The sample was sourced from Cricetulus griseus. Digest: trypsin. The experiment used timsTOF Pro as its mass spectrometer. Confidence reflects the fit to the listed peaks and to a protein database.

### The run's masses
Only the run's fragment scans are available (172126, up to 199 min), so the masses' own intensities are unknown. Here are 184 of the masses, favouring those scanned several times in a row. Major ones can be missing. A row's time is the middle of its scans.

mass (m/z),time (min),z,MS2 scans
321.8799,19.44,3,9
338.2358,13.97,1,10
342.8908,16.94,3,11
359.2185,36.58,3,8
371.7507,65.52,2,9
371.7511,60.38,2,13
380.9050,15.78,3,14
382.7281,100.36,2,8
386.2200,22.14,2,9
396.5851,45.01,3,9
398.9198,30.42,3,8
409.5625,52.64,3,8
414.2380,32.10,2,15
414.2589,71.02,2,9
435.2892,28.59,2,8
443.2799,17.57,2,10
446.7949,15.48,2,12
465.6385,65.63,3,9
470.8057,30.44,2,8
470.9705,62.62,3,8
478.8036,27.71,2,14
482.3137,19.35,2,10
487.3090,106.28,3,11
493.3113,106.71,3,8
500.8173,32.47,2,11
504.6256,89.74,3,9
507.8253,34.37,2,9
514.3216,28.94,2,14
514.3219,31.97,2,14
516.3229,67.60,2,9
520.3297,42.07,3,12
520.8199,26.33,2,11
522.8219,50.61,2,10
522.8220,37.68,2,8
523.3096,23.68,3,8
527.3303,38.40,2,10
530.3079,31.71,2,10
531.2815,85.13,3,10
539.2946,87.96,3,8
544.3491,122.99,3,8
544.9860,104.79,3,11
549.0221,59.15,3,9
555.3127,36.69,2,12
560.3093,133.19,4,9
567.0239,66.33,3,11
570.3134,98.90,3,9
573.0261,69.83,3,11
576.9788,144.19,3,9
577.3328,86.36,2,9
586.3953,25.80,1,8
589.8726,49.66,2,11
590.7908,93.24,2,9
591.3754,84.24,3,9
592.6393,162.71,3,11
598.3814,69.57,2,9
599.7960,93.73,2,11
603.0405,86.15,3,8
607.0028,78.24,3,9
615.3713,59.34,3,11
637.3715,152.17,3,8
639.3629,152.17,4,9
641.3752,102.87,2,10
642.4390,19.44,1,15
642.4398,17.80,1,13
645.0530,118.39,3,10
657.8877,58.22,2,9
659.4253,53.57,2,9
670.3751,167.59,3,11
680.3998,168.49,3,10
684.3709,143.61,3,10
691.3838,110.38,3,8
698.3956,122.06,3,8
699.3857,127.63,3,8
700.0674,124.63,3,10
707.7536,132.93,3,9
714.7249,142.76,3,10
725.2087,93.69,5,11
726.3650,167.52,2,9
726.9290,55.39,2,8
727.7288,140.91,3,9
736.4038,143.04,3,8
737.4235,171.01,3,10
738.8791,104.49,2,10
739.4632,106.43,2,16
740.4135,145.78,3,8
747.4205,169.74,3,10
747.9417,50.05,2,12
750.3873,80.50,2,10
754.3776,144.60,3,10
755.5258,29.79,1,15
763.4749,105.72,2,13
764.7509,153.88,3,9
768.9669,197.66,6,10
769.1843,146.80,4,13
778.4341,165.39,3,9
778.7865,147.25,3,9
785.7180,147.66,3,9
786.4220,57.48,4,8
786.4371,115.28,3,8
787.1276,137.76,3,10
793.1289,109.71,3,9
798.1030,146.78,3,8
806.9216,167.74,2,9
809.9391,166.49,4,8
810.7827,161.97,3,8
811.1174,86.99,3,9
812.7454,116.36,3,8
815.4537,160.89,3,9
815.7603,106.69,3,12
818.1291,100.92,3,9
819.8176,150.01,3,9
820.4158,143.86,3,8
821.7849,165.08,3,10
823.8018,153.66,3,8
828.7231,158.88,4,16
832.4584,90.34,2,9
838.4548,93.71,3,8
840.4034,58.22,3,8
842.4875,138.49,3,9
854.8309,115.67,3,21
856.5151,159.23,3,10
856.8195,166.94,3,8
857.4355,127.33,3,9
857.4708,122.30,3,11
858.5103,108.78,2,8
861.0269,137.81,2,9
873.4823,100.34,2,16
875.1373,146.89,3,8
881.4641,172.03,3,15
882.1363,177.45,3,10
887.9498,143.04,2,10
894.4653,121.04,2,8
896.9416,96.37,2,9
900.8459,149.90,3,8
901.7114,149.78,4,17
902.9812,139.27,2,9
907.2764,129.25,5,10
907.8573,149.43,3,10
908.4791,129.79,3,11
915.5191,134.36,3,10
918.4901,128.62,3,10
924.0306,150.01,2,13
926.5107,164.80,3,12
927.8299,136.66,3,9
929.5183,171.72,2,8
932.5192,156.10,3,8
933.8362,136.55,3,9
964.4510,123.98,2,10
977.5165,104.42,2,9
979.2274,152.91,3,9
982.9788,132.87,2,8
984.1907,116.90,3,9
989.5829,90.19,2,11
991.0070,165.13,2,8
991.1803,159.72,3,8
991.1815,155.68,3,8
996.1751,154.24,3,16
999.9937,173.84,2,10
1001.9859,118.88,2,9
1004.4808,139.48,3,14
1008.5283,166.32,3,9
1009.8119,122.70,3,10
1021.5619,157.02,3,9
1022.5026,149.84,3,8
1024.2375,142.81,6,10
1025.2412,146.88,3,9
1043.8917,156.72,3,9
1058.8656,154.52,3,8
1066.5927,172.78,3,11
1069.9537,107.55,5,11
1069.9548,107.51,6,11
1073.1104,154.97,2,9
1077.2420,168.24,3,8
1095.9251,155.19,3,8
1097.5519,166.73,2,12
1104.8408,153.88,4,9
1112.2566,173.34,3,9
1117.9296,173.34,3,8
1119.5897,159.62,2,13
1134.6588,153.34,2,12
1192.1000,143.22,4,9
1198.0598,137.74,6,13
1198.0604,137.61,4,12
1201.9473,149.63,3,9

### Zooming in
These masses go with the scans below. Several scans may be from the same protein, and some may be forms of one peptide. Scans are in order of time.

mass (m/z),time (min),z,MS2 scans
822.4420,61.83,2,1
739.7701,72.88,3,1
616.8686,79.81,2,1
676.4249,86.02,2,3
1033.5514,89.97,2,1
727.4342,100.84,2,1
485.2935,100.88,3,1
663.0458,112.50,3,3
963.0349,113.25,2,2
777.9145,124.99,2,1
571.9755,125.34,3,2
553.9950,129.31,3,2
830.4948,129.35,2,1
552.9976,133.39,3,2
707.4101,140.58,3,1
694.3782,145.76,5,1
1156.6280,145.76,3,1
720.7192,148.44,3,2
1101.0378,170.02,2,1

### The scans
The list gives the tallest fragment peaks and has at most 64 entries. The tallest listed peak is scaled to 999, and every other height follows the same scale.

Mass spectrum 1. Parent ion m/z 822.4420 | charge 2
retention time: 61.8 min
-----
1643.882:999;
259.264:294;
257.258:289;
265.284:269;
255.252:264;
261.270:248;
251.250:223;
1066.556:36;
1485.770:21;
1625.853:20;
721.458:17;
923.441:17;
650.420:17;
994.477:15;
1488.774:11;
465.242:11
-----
Ranked matches:
1) [TMTpro]-C[Carbamidomethyl]LGC[Carbamidomethyl]QAQAK[TMTpro] 90%
From: Protein PML (A0A8C2LMX5)
Labelled peaks: [(1643.882, "precursor+"), (1066.556, "y_7+"), (721.458, "y_4+"), (923.441, "b_5+"), (650.420, "y_3+"), (994.477, "b_6+"), (465.242, "b_1+")]

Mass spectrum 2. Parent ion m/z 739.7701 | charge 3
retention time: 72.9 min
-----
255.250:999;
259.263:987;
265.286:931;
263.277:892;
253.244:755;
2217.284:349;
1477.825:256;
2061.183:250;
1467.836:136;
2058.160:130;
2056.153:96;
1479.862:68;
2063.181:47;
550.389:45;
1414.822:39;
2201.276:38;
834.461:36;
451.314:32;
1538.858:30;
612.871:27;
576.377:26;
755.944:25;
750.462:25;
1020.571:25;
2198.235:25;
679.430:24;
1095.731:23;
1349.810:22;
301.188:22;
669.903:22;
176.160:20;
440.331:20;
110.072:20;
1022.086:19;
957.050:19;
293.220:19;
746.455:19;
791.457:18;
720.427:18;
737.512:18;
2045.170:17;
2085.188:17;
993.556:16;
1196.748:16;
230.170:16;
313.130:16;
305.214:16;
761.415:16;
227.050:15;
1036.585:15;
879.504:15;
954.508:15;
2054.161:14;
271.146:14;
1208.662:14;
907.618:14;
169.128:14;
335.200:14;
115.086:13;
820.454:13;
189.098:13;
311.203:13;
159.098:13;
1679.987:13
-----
Ranked matches:
1) [TMTpro]-K[TMTpro]GITSENEAEVK[TMTpro] 90%
From: Wolframin (Wfs1, G3GWD5)
Labelled peaks: [(2217.284, "precursor+"), (1467.836, "b_8+"), (550.389, "y_2+"), (834.461, "b_10++"), (451.314, "y_1+"), (1538.858, "b_9+"), (612.871, "b_6++"), (750.462, "y_4+"), (679.430, "y_3+"), (669.903, "b_7++"), (737.512, "b_1+"), (993.556, "y_6+"), (305.214, "cleaved tag"), (761.415, "b_9-NH3++"), (879.504, "y_5+"), (907.618, "b_3+")]

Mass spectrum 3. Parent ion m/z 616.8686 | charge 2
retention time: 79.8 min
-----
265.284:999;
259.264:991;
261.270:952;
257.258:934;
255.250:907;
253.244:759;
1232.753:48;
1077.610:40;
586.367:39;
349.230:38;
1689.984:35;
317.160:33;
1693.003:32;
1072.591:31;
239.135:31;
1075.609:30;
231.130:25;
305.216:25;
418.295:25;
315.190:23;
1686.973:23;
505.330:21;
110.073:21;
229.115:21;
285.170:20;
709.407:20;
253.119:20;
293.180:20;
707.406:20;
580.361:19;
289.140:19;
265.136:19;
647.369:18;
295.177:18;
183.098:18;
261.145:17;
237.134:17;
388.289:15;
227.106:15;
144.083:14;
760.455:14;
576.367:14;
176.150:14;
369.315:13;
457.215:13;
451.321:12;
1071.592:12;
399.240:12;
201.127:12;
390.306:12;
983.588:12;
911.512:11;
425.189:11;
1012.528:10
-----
Ranked matches:
1) [TMTpro]-NIDLVAQR 90%
From: Vesicle-associated membrane protein 7 (Vamp7, G3HV80)
Labelled peaks: [(586.367, "y_5+"), (305.216, "cleaved tag"), (285.170, "y_5-NH3++"), (647.369, "b_3+"), (760.455, "b_4+")]

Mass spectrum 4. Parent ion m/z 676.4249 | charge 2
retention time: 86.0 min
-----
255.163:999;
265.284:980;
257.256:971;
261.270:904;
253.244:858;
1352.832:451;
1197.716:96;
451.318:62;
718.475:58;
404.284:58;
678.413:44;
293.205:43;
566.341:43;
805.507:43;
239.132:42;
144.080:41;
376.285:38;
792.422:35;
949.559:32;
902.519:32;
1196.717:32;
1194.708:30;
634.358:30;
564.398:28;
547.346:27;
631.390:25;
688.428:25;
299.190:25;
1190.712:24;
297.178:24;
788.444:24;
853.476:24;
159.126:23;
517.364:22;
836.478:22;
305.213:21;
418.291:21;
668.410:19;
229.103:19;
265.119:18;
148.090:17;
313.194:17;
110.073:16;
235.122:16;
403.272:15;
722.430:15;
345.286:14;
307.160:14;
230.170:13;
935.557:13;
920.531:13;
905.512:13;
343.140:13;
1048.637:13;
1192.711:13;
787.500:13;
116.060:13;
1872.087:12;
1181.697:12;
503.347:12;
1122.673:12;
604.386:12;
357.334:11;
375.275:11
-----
Ranked matches:
1) [TMTpro]-IESPGLK[TMTpro] 90%
From: Zona occludens protein 1 (Tjp1, A0A9J7JLA0)
Labelled peaks: [(451.318, "y_1+"), (718.475, "y_4+"), (805.507, "y_5+"), (564.398, "y_2+"), (788.444, "b_5+"), (305.213, "cleaved tag"), (787.500, "y_5-H2O+")]
Another precursor seems to contribute: [TMTpro]-VLNGVDK[TMTpro]/2 at m/z 676.92, with b_2+ 517.364, y_2+ 566.341, b_4+ 688.428, y_4+ 722.430, y_5+ 836.478, b_6+ 902.519, y_6+ 949.559

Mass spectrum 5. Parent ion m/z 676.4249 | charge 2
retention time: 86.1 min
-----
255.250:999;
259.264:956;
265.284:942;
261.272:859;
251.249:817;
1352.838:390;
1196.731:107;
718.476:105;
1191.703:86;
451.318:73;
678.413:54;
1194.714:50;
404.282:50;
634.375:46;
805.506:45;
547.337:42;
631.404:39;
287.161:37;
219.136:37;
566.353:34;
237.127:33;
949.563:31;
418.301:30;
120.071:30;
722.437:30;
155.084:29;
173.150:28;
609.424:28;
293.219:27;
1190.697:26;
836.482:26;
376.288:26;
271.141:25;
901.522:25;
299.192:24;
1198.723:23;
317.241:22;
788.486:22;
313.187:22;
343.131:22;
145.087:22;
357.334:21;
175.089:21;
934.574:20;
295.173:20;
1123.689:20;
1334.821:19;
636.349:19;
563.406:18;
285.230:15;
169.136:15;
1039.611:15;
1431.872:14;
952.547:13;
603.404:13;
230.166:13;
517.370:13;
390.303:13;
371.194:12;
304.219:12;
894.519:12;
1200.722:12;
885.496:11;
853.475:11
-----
Same precursor as scan 4 and at about the same time. Shared peaks include scan 4's y_1+, y_4+ and y_5+.
Ranked matches:
1) [TMTpro]-IESPGLK[TMTpro] 75%
From: Zona occludens protein 1 (Tjp1, A0A9J7JLA0), if the peptide is right
Labelled peaks: [(718.476, "y_4+"), (451.318, "y_1+"), (634.375, "b_3+"), (805.506, "y_5+"), (547.337, "b_2+"), (418.301, "b_1+"), (901.522, "b_6+"), (788.486, "y_5-NH3+"), (390.303, "a_1+")]
Another precursor seems to contribute: [TMTpro]-VLNGVDK[TMTpro]/2 at m/z 676.92, with b_3+ 631.404, y_4+ 722.437, y_5+ 836.482, y_6+ 949.563

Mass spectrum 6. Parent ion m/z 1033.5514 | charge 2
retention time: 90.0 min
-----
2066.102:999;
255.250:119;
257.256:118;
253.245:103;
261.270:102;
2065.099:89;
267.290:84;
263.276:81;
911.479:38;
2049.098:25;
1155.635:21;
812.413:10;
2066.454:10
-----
Ranked matches:
1) [TMTpro]-SYEQVPSQGFTSK[TMTpro] 60%
From: Zona occludens protein 1 (Tjp1, A0A9J7JLA0), if the peptide is right
Labelled peaks: [(2066.102, "precursor+"), (911.479, "b_5+"), (1155.635, "y_8+"), (812.413, "b_4+")]

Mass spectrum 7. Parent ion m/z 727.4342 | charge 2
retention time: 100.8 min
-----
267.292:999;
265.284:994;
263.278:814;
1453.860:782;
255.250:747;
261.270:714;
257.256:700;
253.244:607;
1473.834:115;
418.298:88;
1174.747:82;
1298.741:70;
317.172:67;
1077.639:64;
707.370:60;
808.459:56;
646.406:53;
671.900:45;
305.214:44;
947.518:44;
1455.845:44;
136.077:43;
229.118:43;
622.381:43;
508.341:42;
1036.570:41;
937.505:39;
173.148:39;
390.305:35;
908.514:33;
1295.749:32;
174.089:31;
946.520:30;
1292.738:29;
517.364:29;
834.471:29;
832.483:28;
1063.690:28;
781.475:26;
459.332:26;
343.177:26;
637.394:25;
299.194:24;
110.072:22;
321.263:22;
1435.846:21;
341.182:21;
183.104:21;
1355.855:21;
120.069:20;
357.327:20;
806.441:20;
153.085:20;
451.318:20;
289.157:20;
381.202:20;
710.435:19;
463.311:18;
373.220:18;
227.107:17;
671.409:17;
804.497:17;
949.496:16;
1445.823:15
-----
Ranked matches:
1) [TMTpro]-IVEWNGK[TMTpro] 90%
From: Lysosome membrane protein 2 isoform X2 (Scarb2, A0A8C2QIA3)
Labelled peaks: [(1453.860, "precursor+"), (418.298, "b_1+"), (808.459, "y_4+"), (646.406, "b_3+"), (305.214, "cleaved tag"), (622.381, "y_3+"), (508.341, "y_2+"), (1036.570, "y_6+"), (937.505, "y_5+"), (390.305, "a_1+"), (946.520, "b_5+"), (517.364, "b_2+"), (832.483, "b_4+"), (451.318, "y_1+")]
Another precursor seems to contribute: [TMTpro]-MVGDVTGAQAYASTAK[TMTpro]/3 at m/z 726.73, with b_4+ 707.370, y_4+ 710.435, y_5+ 781.475, b_5+ 806.441

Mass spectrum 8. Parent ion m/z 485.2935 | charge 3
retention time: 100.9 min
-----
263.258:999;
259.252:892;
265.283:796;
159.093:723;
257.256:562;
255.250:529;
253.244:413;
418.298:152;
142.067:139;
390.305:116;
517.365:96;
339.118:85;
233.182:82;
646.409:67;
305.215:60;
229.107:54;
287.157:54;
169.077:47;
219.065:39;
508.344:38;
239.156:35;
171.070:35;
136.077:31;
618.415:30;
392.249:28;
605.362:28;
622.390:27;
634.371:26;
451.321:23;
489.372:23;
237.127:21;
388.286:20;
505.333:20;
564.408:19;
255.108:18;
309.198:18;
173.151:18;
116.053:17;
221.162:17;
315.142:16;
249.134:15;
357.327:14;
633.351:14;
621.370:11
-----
Same neutral mass as scan 7, at another charge and at about the same time. Recurring here: that scan's b_1+, b_2+, b_3+, y_1+, y_2+ and y_3+.
Ranked matches:
1) [TMTpro]-IVEWNGK[TMTpro] 95%
From: Lysosome membrane protein 2 isoform X2 (Scarb2, A0A8C2QIA3)
Labelled peaks: [(159.093, "Imm-W"), (418.298, "b_1+"), (390.305, "a_1+"), (517.365, "b_2+"), (646.409, "b_3+"), (305.215, "cleaved tag"), (508.344, "y_2+"), (618.415, "a_3+"), (605.362, "y_3-NH3+"), (622.390, "y_3+"), (451.321, "y_1+"), (489.372, "a_2+")]

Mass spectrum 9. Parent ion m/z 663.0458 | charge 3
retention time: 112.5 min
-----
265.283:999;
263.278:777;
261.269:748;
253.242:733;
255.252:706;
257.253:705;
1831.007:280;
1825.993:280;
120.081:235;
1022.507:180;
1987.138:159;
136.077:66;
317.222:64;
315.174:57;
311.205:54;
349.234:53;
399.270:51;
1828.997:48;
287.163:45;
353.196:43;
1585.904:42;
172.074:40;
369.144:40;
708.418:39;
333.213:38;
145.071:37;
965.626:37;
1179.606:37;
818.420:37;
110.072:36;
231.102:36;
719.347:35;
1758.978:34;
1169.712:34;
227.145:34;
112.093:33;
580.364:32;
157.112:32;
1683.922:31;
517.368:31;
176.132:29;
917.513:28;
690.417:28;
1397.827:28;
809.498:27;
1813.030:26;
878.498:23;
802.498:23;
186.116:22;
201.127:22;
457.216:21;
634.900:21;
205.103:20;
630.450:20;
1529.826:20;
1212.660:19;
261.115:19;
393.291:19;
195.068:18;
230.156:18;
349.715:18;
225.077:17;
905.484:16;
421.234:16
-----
Ranked matches:
1) [TMTpro]-K[TMTpro]IDGFVEMGNIR 90%
From: Lysosome membrane protein 2 isoform X2 (Scarb2, A0A8C2QIA3)
Labelled peaks: [(120.081, "Imm-F"), (1022.507, "y_9+"), (1987.138, "precursor+"), (1585.904, "b_9+"), (965.626, "b_3+"), (818.420, "y_7+"), (719.347, "y_6+"), (1169.712, "b_5+"), (690.417, "b_7-H2O++"), (1397.827, "b_7+"), (1813.030, "b_11+"), (634.900, "b_6++")]

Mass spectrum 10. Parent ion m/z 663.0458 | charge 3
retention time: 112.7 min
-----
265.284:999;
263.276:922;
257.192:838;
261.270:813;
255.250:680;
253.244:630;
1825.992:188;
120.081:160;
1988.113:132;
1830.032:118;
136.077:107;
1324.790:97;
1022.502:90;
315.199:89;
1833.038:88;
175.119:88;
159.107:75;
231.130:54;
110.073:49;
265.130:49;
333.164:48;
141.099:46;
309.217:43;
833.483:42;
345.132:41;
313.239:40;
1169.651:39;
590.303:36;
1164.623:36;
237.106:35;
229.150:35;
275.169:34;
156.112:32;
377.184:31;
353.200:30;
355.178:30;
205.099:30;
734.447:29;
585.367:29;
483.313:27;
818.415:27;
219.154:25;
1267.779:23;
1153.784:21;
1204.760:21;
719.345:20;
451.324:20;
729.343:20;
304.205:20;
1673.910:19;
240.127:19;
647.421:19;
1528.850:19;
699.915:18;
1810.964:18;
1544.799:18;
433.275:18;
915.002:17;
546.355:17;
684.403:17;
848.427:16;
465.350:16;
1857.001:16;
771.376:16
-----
Same precursor as scan 9 and at about the same time. Shared peaks include that scan's y_6+, y_7+ and y_9+.
Ranked matches:
1) [TMTpro]-K[TMTpro]IDGFVEMGNIR 90%
From: Lysosome membrane protein 2 isoform X2 (Scarb2, A0A8C2QIA3)
Labelled peaks: [(120.081, "Imm-F"), (1022.502, "y_9+"), (175.119, "y_1+"), (590.303, "y_5+"), (585.367, "b_5++"), (483.313, "b_3++"), (818.415, "y_7+"), (719.345, "y_6+"), (1528.850, "b_8+")]

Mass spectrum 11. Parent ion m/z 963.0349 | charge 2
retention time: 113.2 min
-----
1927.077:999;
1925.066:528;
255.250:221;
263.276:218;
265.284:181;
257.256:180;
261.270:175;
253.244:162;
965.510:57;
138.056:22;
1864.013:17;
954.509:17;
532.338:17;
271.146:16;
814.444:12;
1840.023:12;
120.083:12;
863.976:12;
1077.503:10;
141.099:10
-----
Ranked matches:
1) [TMTpro]-INPADGSC[Carbamidomethyl]LLEK[TMTpro] 50%
From: Ester hydrolase C11orf54 homolog isoform X1 (CUNH11orf54, A0A8C2LLV6), if the peptide is right
Labelled peaks: [(1925.066, "precursor+"), (954.509, "precursor-NH3++"), (532.338, "b_2+")]

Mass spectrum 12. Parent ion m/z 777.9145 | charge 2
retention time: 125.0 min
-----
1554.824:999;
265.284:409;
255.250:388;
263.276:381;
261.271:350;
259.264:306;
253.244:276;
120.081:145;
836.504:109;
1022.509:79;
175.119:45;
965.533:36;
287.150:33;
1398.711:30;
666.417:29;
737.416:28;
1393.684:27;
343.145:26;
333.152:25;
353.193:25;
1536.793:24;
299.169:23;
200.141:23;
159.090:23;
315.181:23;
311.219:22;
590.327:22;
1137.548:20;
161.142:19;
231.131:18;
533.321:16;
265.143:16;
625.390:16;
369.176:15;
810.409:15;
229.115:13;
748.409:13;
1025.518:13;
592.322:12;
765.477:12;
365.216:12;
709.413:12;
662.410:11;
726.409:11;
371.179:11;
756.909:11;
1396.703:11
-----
Against scan 9, the neutral mass is about 432.30 Da lighter. Shared peaks include that scan's y_9+. Shifted by that mass: scan 9's b_3+ to 533.321 (b_2+ here), b_5+ to 737.416 (b_4+ here), b_7+ to 965.533 (b_6+ here).
Ranked matches:
1) [TMTpro]-IDGFVEMGNIR 90%
From: Lysosome membrane protein 2 isoform X2 (Scarb2, A0A8C2QIA3)
Labelled peaks: [(1554.824, "precursor+"), (120.081, "Imm-F"), (1022.509, "y_9+"), (175.119, "y_1+"), (965.533, "b_6+"), (287.150, "y_5-NH3++"), (737.416, "b_4+"), (1137.548, "y_10+"), (533.321, "b_2+")]

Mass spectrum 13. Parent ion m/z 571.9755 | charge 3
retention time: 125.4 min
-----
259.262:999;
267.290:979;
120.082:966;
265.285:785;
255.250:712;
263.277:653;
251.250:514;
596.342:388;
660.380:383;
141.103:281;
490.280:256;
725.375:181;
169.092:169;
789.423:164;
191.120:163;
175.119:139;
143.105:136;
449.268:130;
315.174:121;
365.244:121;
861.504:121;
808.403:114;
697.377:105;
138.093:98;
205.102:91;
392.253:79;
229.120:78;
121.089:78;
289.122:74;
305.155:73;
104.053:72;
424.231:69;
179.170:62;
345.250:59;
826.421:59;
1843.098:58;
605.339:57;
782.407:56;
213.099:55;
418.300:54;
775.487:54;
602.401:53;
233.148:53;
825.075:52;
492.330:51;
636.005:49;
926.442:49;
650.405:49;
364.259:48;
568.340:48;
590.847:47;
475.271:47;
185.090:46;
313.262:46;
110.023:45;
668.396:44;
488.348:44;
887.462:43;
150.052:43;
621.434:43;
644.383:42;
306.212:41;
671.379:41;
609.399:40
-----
Ranked matches:
1) [TMTpro]-SGFETVEGLPAFR 99%
From: Lysosome membrane protein 2 isoform X2 (Scarb2, A0A8C2QIA3)
Labelled peaks: [(120.082, "Imm-F"), (596.342, "b_3+"), (660.380, "y_6+"), (490.280, "y_4+"), (725.375, "b_4+"), (789.423, "y_7+"), (175.119, "y_1+"), (449.268, "b_2+"), (808.403, "b_5-H2O+"), (392.253, "b_1+"), (305.155, "y_2-NH3+"), (826.421, "b_5+"), (568.340, "a_3+")]

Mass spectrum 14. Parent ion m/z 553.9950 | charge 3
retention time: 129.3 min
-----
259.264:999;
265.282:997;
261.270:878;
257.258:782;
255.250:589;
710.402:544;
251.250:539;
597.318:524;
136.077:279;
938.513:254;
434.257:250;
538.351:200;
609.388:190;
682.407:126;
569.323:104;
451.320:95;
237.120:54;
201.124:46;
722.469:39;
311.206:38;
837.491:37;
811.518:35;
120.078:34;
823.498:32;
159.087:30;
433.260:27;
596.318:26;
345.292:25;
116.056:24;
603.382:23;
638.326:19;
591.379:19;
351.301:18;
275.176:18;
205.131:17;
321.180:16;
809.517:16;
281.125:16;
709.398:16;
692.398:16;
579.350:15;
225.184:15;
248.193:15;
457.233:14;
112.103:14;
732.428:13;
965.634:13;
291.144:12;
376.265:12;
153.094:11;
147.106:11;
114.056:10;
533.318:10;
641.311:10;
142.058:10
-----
Ranked matches:
1) [TMTpro]-EYLIDLASK[TMTpro] 99%
From: Wolframin (Wfs1, G3GWD5)
Labelled peaks: [(710.402, "b_3+"), (597.318, "b_2+"), (136.077, "Imm-Y"), (938.513, "b_5+"), (434.257, "b_1+"), (538.351, "y_2+"), (609.388, "y_3+"), (682.407, "a_3+"), (569.323, "a_2+"), (451.320, "y_1+"), (722.469, "y_4+"), (837.491, "y_5+"), (591.379, "y_3-H2O+"), (692.398, "b_3-H2O+")]

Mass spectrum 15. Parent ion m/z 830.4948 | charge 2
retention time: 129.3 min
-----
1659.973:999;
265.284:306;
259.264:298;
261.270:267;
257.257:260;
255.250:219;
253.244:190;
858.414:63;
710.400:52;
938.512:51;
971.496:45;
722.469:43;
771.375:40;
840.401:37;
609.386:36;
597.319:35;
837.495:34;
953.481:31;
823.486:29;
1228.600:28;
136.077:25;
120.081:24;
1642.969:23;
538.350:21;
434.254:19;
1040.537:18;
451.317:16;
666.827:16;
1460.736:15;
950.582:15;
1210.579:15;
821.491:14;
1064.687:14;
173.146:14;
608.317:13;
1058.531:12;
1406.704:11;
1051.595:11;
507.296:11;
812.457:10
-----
The same neutral mass as scan 14, in a different charge state and at about the same time. Recurring here: that scan's b_2+, b_3+, b_5+, y_1+, y_2+, y_3+, y_4+ and y_5+.
Ranked matches:
1) [TMTpro]-EYLIDLASK[TMTpro] 90%
From: Wolframin (Wfs1, G3GWD5)
Labelled peaks: [(1659.973, "precursor+"), (710.400, "b_3+"), (938.512, "b_5+"), (722.469, "y_4+"), (609.386, "y_3+"), (597.319, "b_2+"), (837.495, "y_5+"), (823.486, "b_4+"), (136.077, "Imm-Y"), (538.350, "y_2+"), (434.254, "b_1+"), (451.317, "y_1+"), (950.582, "y_6+"), (821.491, "precursor-H2O++"), (1051.595, "b_6+")]

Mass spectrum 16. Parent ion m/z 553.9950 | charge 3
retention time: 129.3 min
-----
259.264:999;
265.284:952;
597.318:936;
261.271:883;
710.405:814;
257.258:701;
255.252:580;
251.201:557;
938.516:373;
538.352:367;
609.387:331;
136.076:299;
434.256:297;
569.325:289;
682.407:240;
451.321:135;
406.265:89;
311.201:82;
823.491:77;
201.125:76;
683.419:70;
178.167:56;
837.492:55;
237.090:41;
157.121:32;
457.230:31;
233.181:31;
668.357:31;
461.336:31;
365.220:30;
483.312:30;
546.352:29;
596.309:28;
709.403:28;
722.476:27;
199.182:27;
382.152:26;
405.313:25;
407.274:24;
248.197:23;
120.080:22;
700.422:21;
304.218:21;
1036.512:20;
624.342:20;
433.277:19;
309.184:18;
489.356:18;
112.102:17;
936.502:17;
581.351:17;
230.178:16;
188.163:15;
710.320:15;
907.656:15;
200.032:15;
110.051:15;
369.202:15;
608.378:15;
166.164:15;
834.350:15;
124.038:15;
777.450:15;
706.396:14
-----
Same precursor as scan 14 and at about the same time. Shared peaks include that scan's b_2+, b_3+, b_5+, y_1+, y_2+, y_3+, y_4+ and y_5+.
Ranked matches:
1) [TMTpro]-EYLIDLASK[TMTpro] 99%
From: Wolframin (Wfs1, G3GWD5)
Labelled peaks: [(597.318, "b_2+"), (710.405, "b_3+"), (938.516, "b_5+"), (538.352, "y_2+"), (609.387, "y_3+"), (136.076, "Imm-Y"), (434.256, "b_1+"), (569.325, "a_2+"), (682.407, "a_3+"), (451.321, "y_1+"), (406.265, "a_1+"), (823.491, "b_4+"), (837.492, "y_5+"), (722.476, "y_4+")]

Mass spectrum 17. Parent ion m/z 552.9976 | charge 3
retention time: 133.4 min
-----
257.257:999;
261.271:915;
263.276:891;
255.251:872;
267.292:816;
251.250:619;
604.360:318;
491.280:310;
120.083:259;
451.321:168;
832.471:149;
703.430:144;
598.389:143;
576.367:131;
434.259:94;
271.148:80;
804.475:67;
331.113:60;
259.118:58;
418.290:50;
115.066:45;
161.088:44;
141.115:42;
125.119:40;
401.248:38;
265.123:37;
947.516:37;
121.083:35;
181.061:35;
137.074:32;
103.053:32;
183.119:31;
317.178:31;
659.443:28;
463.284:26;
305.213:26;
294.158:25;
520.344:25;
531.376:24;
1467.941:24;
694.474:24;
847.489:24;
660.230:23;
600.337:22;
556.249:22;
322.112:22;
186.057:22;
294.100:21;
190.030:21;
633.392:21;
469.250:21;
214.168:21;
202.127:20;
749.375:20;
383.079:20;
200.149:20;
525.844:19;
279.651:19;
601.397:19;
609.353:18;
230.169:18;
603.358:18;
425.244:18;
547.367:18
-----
Ranked matches:
1) [TMTpro]-EGIVENLFK[TMTpro] 99%
From: DDB1- and CUL4-associated factor 1 (I79_006606, G3H8A6)
Labelled peaks: [(604.360, "b_3+"), (491.280, "b_2+"), (120.083, "Imm-F"), (451.321, "y_1+"), (832.471, "b_5+"), (703.430, "b_4+"), (598.389, "y_2+"), (576.367, "a_3+"), (434.259, "b_1+"), (804.475, "a_5+"), (463.284, "a_2+"), (305.213, "cleaved tag"), (603.358, "y_8-H2O++")]

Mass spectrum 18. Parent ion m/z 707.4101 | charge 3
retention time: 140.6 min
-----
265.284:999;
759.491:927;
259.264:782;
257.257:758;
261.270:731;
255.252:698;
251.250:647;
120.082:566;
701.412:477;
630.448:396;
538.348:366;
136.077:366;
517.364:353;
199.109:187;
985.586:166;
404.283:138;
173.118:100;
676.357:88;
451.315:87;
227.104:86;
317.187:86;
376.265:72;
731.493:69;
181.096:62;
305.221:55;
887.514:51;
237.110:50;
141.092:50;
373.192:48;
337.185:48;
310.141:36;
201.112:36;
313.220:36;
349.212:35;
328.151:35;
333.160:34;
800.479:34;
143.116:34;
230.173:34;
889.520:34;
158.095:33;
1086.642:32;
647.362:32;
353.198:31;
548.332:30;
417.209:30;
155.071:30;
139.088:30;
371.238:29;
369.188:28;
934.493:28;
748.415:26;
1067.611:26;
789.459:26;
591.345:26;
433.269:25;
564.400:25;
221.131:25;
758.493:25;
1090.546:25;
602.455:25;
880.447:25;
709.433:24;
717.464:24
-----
Ranked matches:
1) [TMTpro]-VLIEPETFSVYSK[TMTpro] 99%
From: Protein PML (A0A8C2LMX5)
Labelled peaks: [(759.491, "b_4+"), (120.082, "Imm-F"), (701.412, "y_3+"), (630.448, "b_3+"), (538.348, "y_2+"), (136.077, "Imm-Y"), (517.364, "b_2+"), (985.586, "b_6+"), (404.283, "b_1+"), (451.315, "y_1+"), (731.493, "a_4+"), (887.514, "y_5+"), (310.141, "int(PET-H2O)"), (328.151, "int(PET)"), (800.479, "y_4+"), (1086.642, "b_7+"), (602.455, "a_3+")]

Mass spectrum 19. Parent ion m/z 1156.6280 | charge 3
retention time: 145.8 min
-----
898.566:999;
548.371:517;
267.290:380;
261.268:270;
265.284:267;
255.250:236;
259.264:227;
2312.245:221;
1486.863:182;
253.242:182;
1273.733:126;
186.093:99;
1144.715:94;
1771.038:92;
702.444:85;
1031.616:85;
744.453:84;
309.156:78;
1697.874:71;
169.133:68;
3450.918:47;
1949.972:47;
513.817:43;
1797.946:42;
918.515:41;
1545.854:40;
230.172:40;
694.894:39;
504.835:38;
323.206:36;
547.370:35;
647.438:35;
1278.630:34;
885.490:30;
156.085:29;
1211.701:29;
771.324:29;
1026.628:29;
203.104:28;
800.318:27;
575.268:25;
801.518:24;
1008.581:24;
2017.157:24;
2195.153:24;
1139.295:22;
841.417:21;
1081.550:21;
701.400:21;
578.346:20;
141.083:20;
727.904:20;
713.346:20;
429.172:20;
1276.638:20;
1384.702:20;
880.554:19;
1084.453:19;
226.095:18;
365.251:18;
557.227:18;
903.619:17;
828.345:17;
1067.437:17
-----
Ranked matches:
1) [TMTpro]-QVAVSELLENVGQVNEQDGGAQPGPVPK[TMTpro] 90%
From: Wolframin (Wfs1, G3GWD5)
Labelled peaks: [(898.566, "y_6+"), (548.371, "y_2+"), (1486.863, "b_11+"), (1273.733, "b_9+"), (702.444, "b_4+"), (1031.616, "b_7+"), (1697.874, "y_14+"), (513.817, "y_7++"), (918.515, "b_6+"), (647.438, "y_3+"), (1211.701, "y_10+"), (1026.628, "y_7+"), (801.518, "y_5+"), (2195.153, "y_19+"), (727.904, "y_12++")]

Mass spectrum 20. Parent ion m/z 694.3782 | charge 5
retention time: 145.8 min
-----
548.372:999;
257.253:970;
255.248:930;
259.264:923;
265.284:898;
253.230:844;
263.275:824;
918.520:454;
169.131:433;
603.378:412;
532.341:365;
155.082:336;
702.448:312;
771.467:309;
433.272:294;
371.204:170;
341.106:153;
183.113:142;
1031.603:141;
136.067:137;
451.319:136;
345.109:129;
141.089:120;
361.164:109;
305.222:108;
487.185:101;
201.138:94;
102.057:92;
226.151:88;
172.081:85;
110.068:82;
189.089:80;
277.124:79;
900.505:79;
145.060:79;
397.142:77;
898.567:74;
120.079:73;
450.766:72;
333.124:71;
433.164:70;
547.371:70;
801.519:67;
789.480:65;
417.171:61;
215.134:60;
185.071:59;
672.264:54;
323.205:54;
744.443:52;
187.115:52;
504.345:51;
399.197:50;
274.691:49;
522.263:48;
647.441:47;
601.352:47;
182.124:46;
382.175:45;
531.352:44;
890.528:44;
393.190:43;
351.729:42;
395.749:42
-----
The same neutral mass as scan 19, in a different charge state and at about the same time. Shared peaks include that scan's b_4+, b_6+, b_7+, y_2+, y_3+, y_5+ and y_6+.
Ranked matches:
1) [TMTpro]-QVAVSELLENVGQVNEQDGGAQPGPVPK[TMTpro] 90%
From: Wolframin (Wfs1, G3GWD5)
Labelled peaks: [(548.372, "y_2+"), (918.520, "b_6+"), (603.378, "b_3+"), (532.341, "b_2+"), (702.448, "b_4+"), (771.467, "b_5-H2O+"), (433.272, "b_1+"), (1031.603, "b_7+"), (451.319, "y_1+"), (900.505, "b_6-H2O+"), (898.567, "y_6+"), (801.519, "y_5+"), (789.480, "b_5+"), (504.345, "a_2+"), (399.197, "int(NVGQ)"), (274.691, "y_2++"), (647.441, "y_3+"), (890.528, "a_6+")]

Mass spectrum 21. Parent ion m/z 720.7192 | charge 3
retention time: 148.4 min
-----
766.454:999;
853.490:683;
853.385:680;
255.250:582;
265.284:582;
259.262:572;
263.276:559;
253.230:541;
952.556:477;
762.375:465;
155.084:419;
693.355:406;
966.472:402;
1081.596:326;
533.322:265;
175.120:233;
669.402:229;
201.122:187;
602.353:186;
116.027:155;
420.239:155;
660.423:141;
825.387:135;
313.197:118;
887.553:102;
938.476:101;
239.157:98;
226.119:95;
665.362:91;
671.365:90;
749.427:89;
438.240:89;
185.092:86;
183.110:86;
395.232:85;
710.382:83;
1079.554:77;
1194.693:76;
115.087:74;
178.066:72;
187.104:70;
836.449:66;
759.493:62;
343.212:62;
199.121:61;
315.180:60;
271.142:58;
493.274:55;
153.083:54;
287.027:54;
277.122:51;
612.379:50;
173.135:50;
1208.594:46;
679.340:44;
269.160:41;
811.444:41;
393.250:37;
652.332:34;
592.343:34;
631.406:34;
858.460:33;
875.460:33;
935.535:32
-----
Ranked matches:
1) [TMTpro]-DLC[Carbamidomethyl]C[Carbamidomethyl]LLEVSPGPQLVR 99%
From: Protein PML (A0A8C2LMX5)
Labelled peaks: [(766.454, "y_7+"), (853.490, "y_8+"), (853.385, "b_4+"), (952.556, "y_9+"), (693.355, "b_3+"), (966.472, "b_5+"), (1081.596, "y_10+"), (533.322, "b_2+"), (175.120, "y_1+"), (669.402, "y_6+"), (420.239, "b_1+"), (825.387, "a_4+"), (938.476, "a_5+"), (226.119, "int(PQ)"), (665.362, "a_3+"), (749.427, "y_7-NH3+"), (185.092, "int(SP)"), (1079.554, "b_6+"), (1194.693, "y_11+"), (493.274, "int(PGPQL)"), (612.379, "y_5+"), (1208.594, "b_7+"), (592.343, "int(PGPQLV)"), (935.535, "y_9-NH3+")]

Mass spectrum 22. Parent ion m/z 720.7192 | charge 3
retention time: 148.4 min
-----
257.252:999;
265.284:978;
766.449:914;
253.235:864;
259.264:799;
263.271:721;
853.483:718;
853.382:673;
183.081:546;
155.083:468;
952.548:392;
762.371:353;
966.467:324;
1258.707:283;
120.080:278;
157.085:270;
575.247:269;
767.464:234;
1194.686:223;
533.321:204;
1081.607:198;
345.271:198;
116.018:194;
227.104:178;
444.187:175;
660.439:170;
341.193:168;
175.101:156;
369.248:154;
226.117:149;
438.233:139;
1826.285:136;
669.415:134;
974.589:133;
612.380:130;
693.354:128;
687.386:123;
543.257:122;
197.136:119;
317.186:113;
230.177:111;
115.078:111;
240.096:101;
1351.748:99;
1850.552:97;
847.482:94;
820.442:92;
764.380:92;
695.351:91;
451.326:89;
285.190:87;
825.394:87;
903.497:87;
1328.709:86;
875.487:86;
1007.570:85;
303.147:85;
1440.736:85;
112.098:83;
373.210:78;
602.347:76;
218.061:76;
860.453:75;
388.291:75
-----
Same precursor as scan 21 and at about the same time. The peaks in common include that scan's b_5+, y_5+, y_6+, y_7+, y_8+, y_9+, y_10+ and y_11+.
Ranked matches:
1) [TMTpro]-DLC[Carbamidomethyl]C[Carbamidomethyl]LLEVSPGPQLVR 99%
From: Protein PML (A0A8C2LMX5)
Labelled peaks: [(766.449, "y_7+"), (853.483, "y_8+"), (853.382, "b_4+"), (952.548, "y_9+"), (966.467, "b_5+"), (1194.686, "y_11+"), (533.321, "b_2+"), (1081.607, "y_10+"), (669.415, "y_6+"), (612.380, "y_5+"), (693.354, "b_3+"), (825.394, "a_4+")]

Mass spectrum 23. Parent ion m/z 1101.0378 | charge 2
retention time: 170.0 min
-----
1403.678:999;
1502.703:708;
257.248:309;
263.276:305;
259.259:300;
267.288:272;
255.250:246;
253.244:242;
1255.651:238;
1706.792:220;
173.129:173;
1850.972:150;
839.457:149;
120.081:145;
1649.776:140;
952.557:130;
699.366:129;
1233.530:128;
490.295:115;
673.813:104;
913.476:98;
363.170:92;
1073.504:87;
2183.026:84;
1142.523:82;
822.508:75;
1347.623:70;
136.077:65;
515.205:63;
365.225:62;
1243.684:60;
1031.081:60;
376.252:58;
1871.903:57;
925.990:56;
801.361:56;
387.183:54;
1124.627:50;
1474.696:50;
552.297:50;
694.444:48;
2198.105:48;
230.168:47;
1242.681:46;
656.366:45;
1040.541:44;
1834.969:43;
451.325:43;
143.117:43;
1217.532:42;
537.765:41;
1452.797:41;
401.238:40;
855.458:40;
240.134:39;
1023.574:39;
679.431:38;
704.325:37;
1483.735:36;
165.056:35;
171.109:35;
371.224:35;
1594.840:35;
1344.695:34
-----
Ranked matches:
1) [TMTpro]-ANPDPNC[Carbamidomethyl]C[Carbamidomethyl]LGVFGLSLY 99%
From: Transformer-2 protein homolog beta (Tra2b, G3HKN2)
Labelled peaks: [(1502.703, "b_11+"), (1706.792, "b_13+"), (120.081, "Imm-F"), (1649.776, "b_12+"), (699.366, "y_6+"), (1233.530, "b_8+"), (490.295, "b_2+"), (913.476, "b_6+"), (1073.504, "b_7+"), (136.077, "Imm-Y"), (376.252, "b_1+"), (552.297, "y_5+"), (855.458, "y_8+")]

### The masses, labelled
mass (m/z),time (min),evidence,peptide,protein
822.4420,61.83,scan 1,[TMTpro]-C[Carbamidomethyl]LGC[Carbamidomethyl]QAQAK[TMTpro],Protein PML (A0A8C2LMX5)
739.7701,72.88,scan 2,[TMTpro]-K[TMTpro]GITSENEAEVK[TMTpro],Wfs1
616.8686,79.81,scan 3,[TMTpro]-NIDLVAQR,Vamp7
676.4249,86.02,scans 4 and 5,[TMTpro]-IESPGLK[TMTpro],Tjp1
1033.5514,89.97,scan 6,[TMTpro]-SYEQVPSQGFTSK[TMTpro] (uncertain),"Tjp1, if the peptide is right"
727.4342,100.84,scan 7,[TMTpro]-IVEWNGK[TMTpro],Scarb2
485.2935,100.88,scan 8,[TMTpro]-IVEWNGK[TMTpro],Scarb2
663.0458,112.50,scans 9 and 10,[TMTpro]-K[TMTpro]IDGFVEMGNIR,Scarb2
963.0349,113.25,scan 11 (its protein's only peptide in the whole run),[TMTpro]-INPADGSC[Carbamidomethyl]LLEK[TMTpro] (only a guess),"CUNH11orf54, if the peptide is right (rests on one peptide)"
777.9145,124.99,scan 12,[TMTpro]-IDGFVEMGNIR,Scarb2
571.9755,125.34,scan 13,[TMTpro]-SGFETVEGLPAFR,Scarb2
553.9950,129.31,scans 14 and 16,[TMTpro]-EYLIDLASK[TMTpro],Wfs1
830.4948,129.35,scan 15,[TMTpro]-EYLIDLASK[TMTpro],Wfs1
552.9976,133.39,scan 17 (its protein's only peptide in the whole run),[TMTpro]-EGIVENLFK[TMTpro],DDB1- and CUL4-associated factor 1 (G3H8A6) (rests on one peptide)
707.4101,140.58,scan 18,[TMTpro]-VLIEPETFSVYSK[TMTpro],Protein PML (A0A8C2LMX5)
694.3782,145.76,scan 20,[TMTpro]-QVAVSELLENVGQVNEQDGGAQPGPVPK[TMTpro],Wfs1
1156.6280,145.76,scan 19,[TMTpro]-QVAVSELLENVGQVNEQDGGAQPGPVPK[TMTpro],Wfs1
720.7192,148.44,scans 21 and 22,[TMTpro]-DLC[Carbamidomethyl]C[Carbamidomethyl]LLEVSPGPQLVR,Protein PML (A0A8C2LMX5)
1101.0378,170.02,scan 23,[TMTpro]-ANPDPNC[Carbamidomethyl]C[Carbamidomethyl]LGVFGLSLY,Tra2b

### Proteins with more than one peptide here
- Scans 1, 18, 21 and 22: 3 peptides of Protein PML (A0A8C2LMX5). These scans cover residues 55-63, 633-645 and 746-761 of its 883 residues.
- Scans 2, 14, 15, 16, 19 and 20: 3 peptides of Wolframin (Wfs1, G3GWD5). These scans cover residues 153-164, 194-221 and 302-310 of its 889 residues.
- Scans 7, 8, 9, 10, 12 and 13: 4 peptides of Lysosome membrane protein 2 isoform X2 (Scarb2, A0A8C2QIA3). These scans cover residues 228-234, 282-294 and 391-402 of its 478 residues.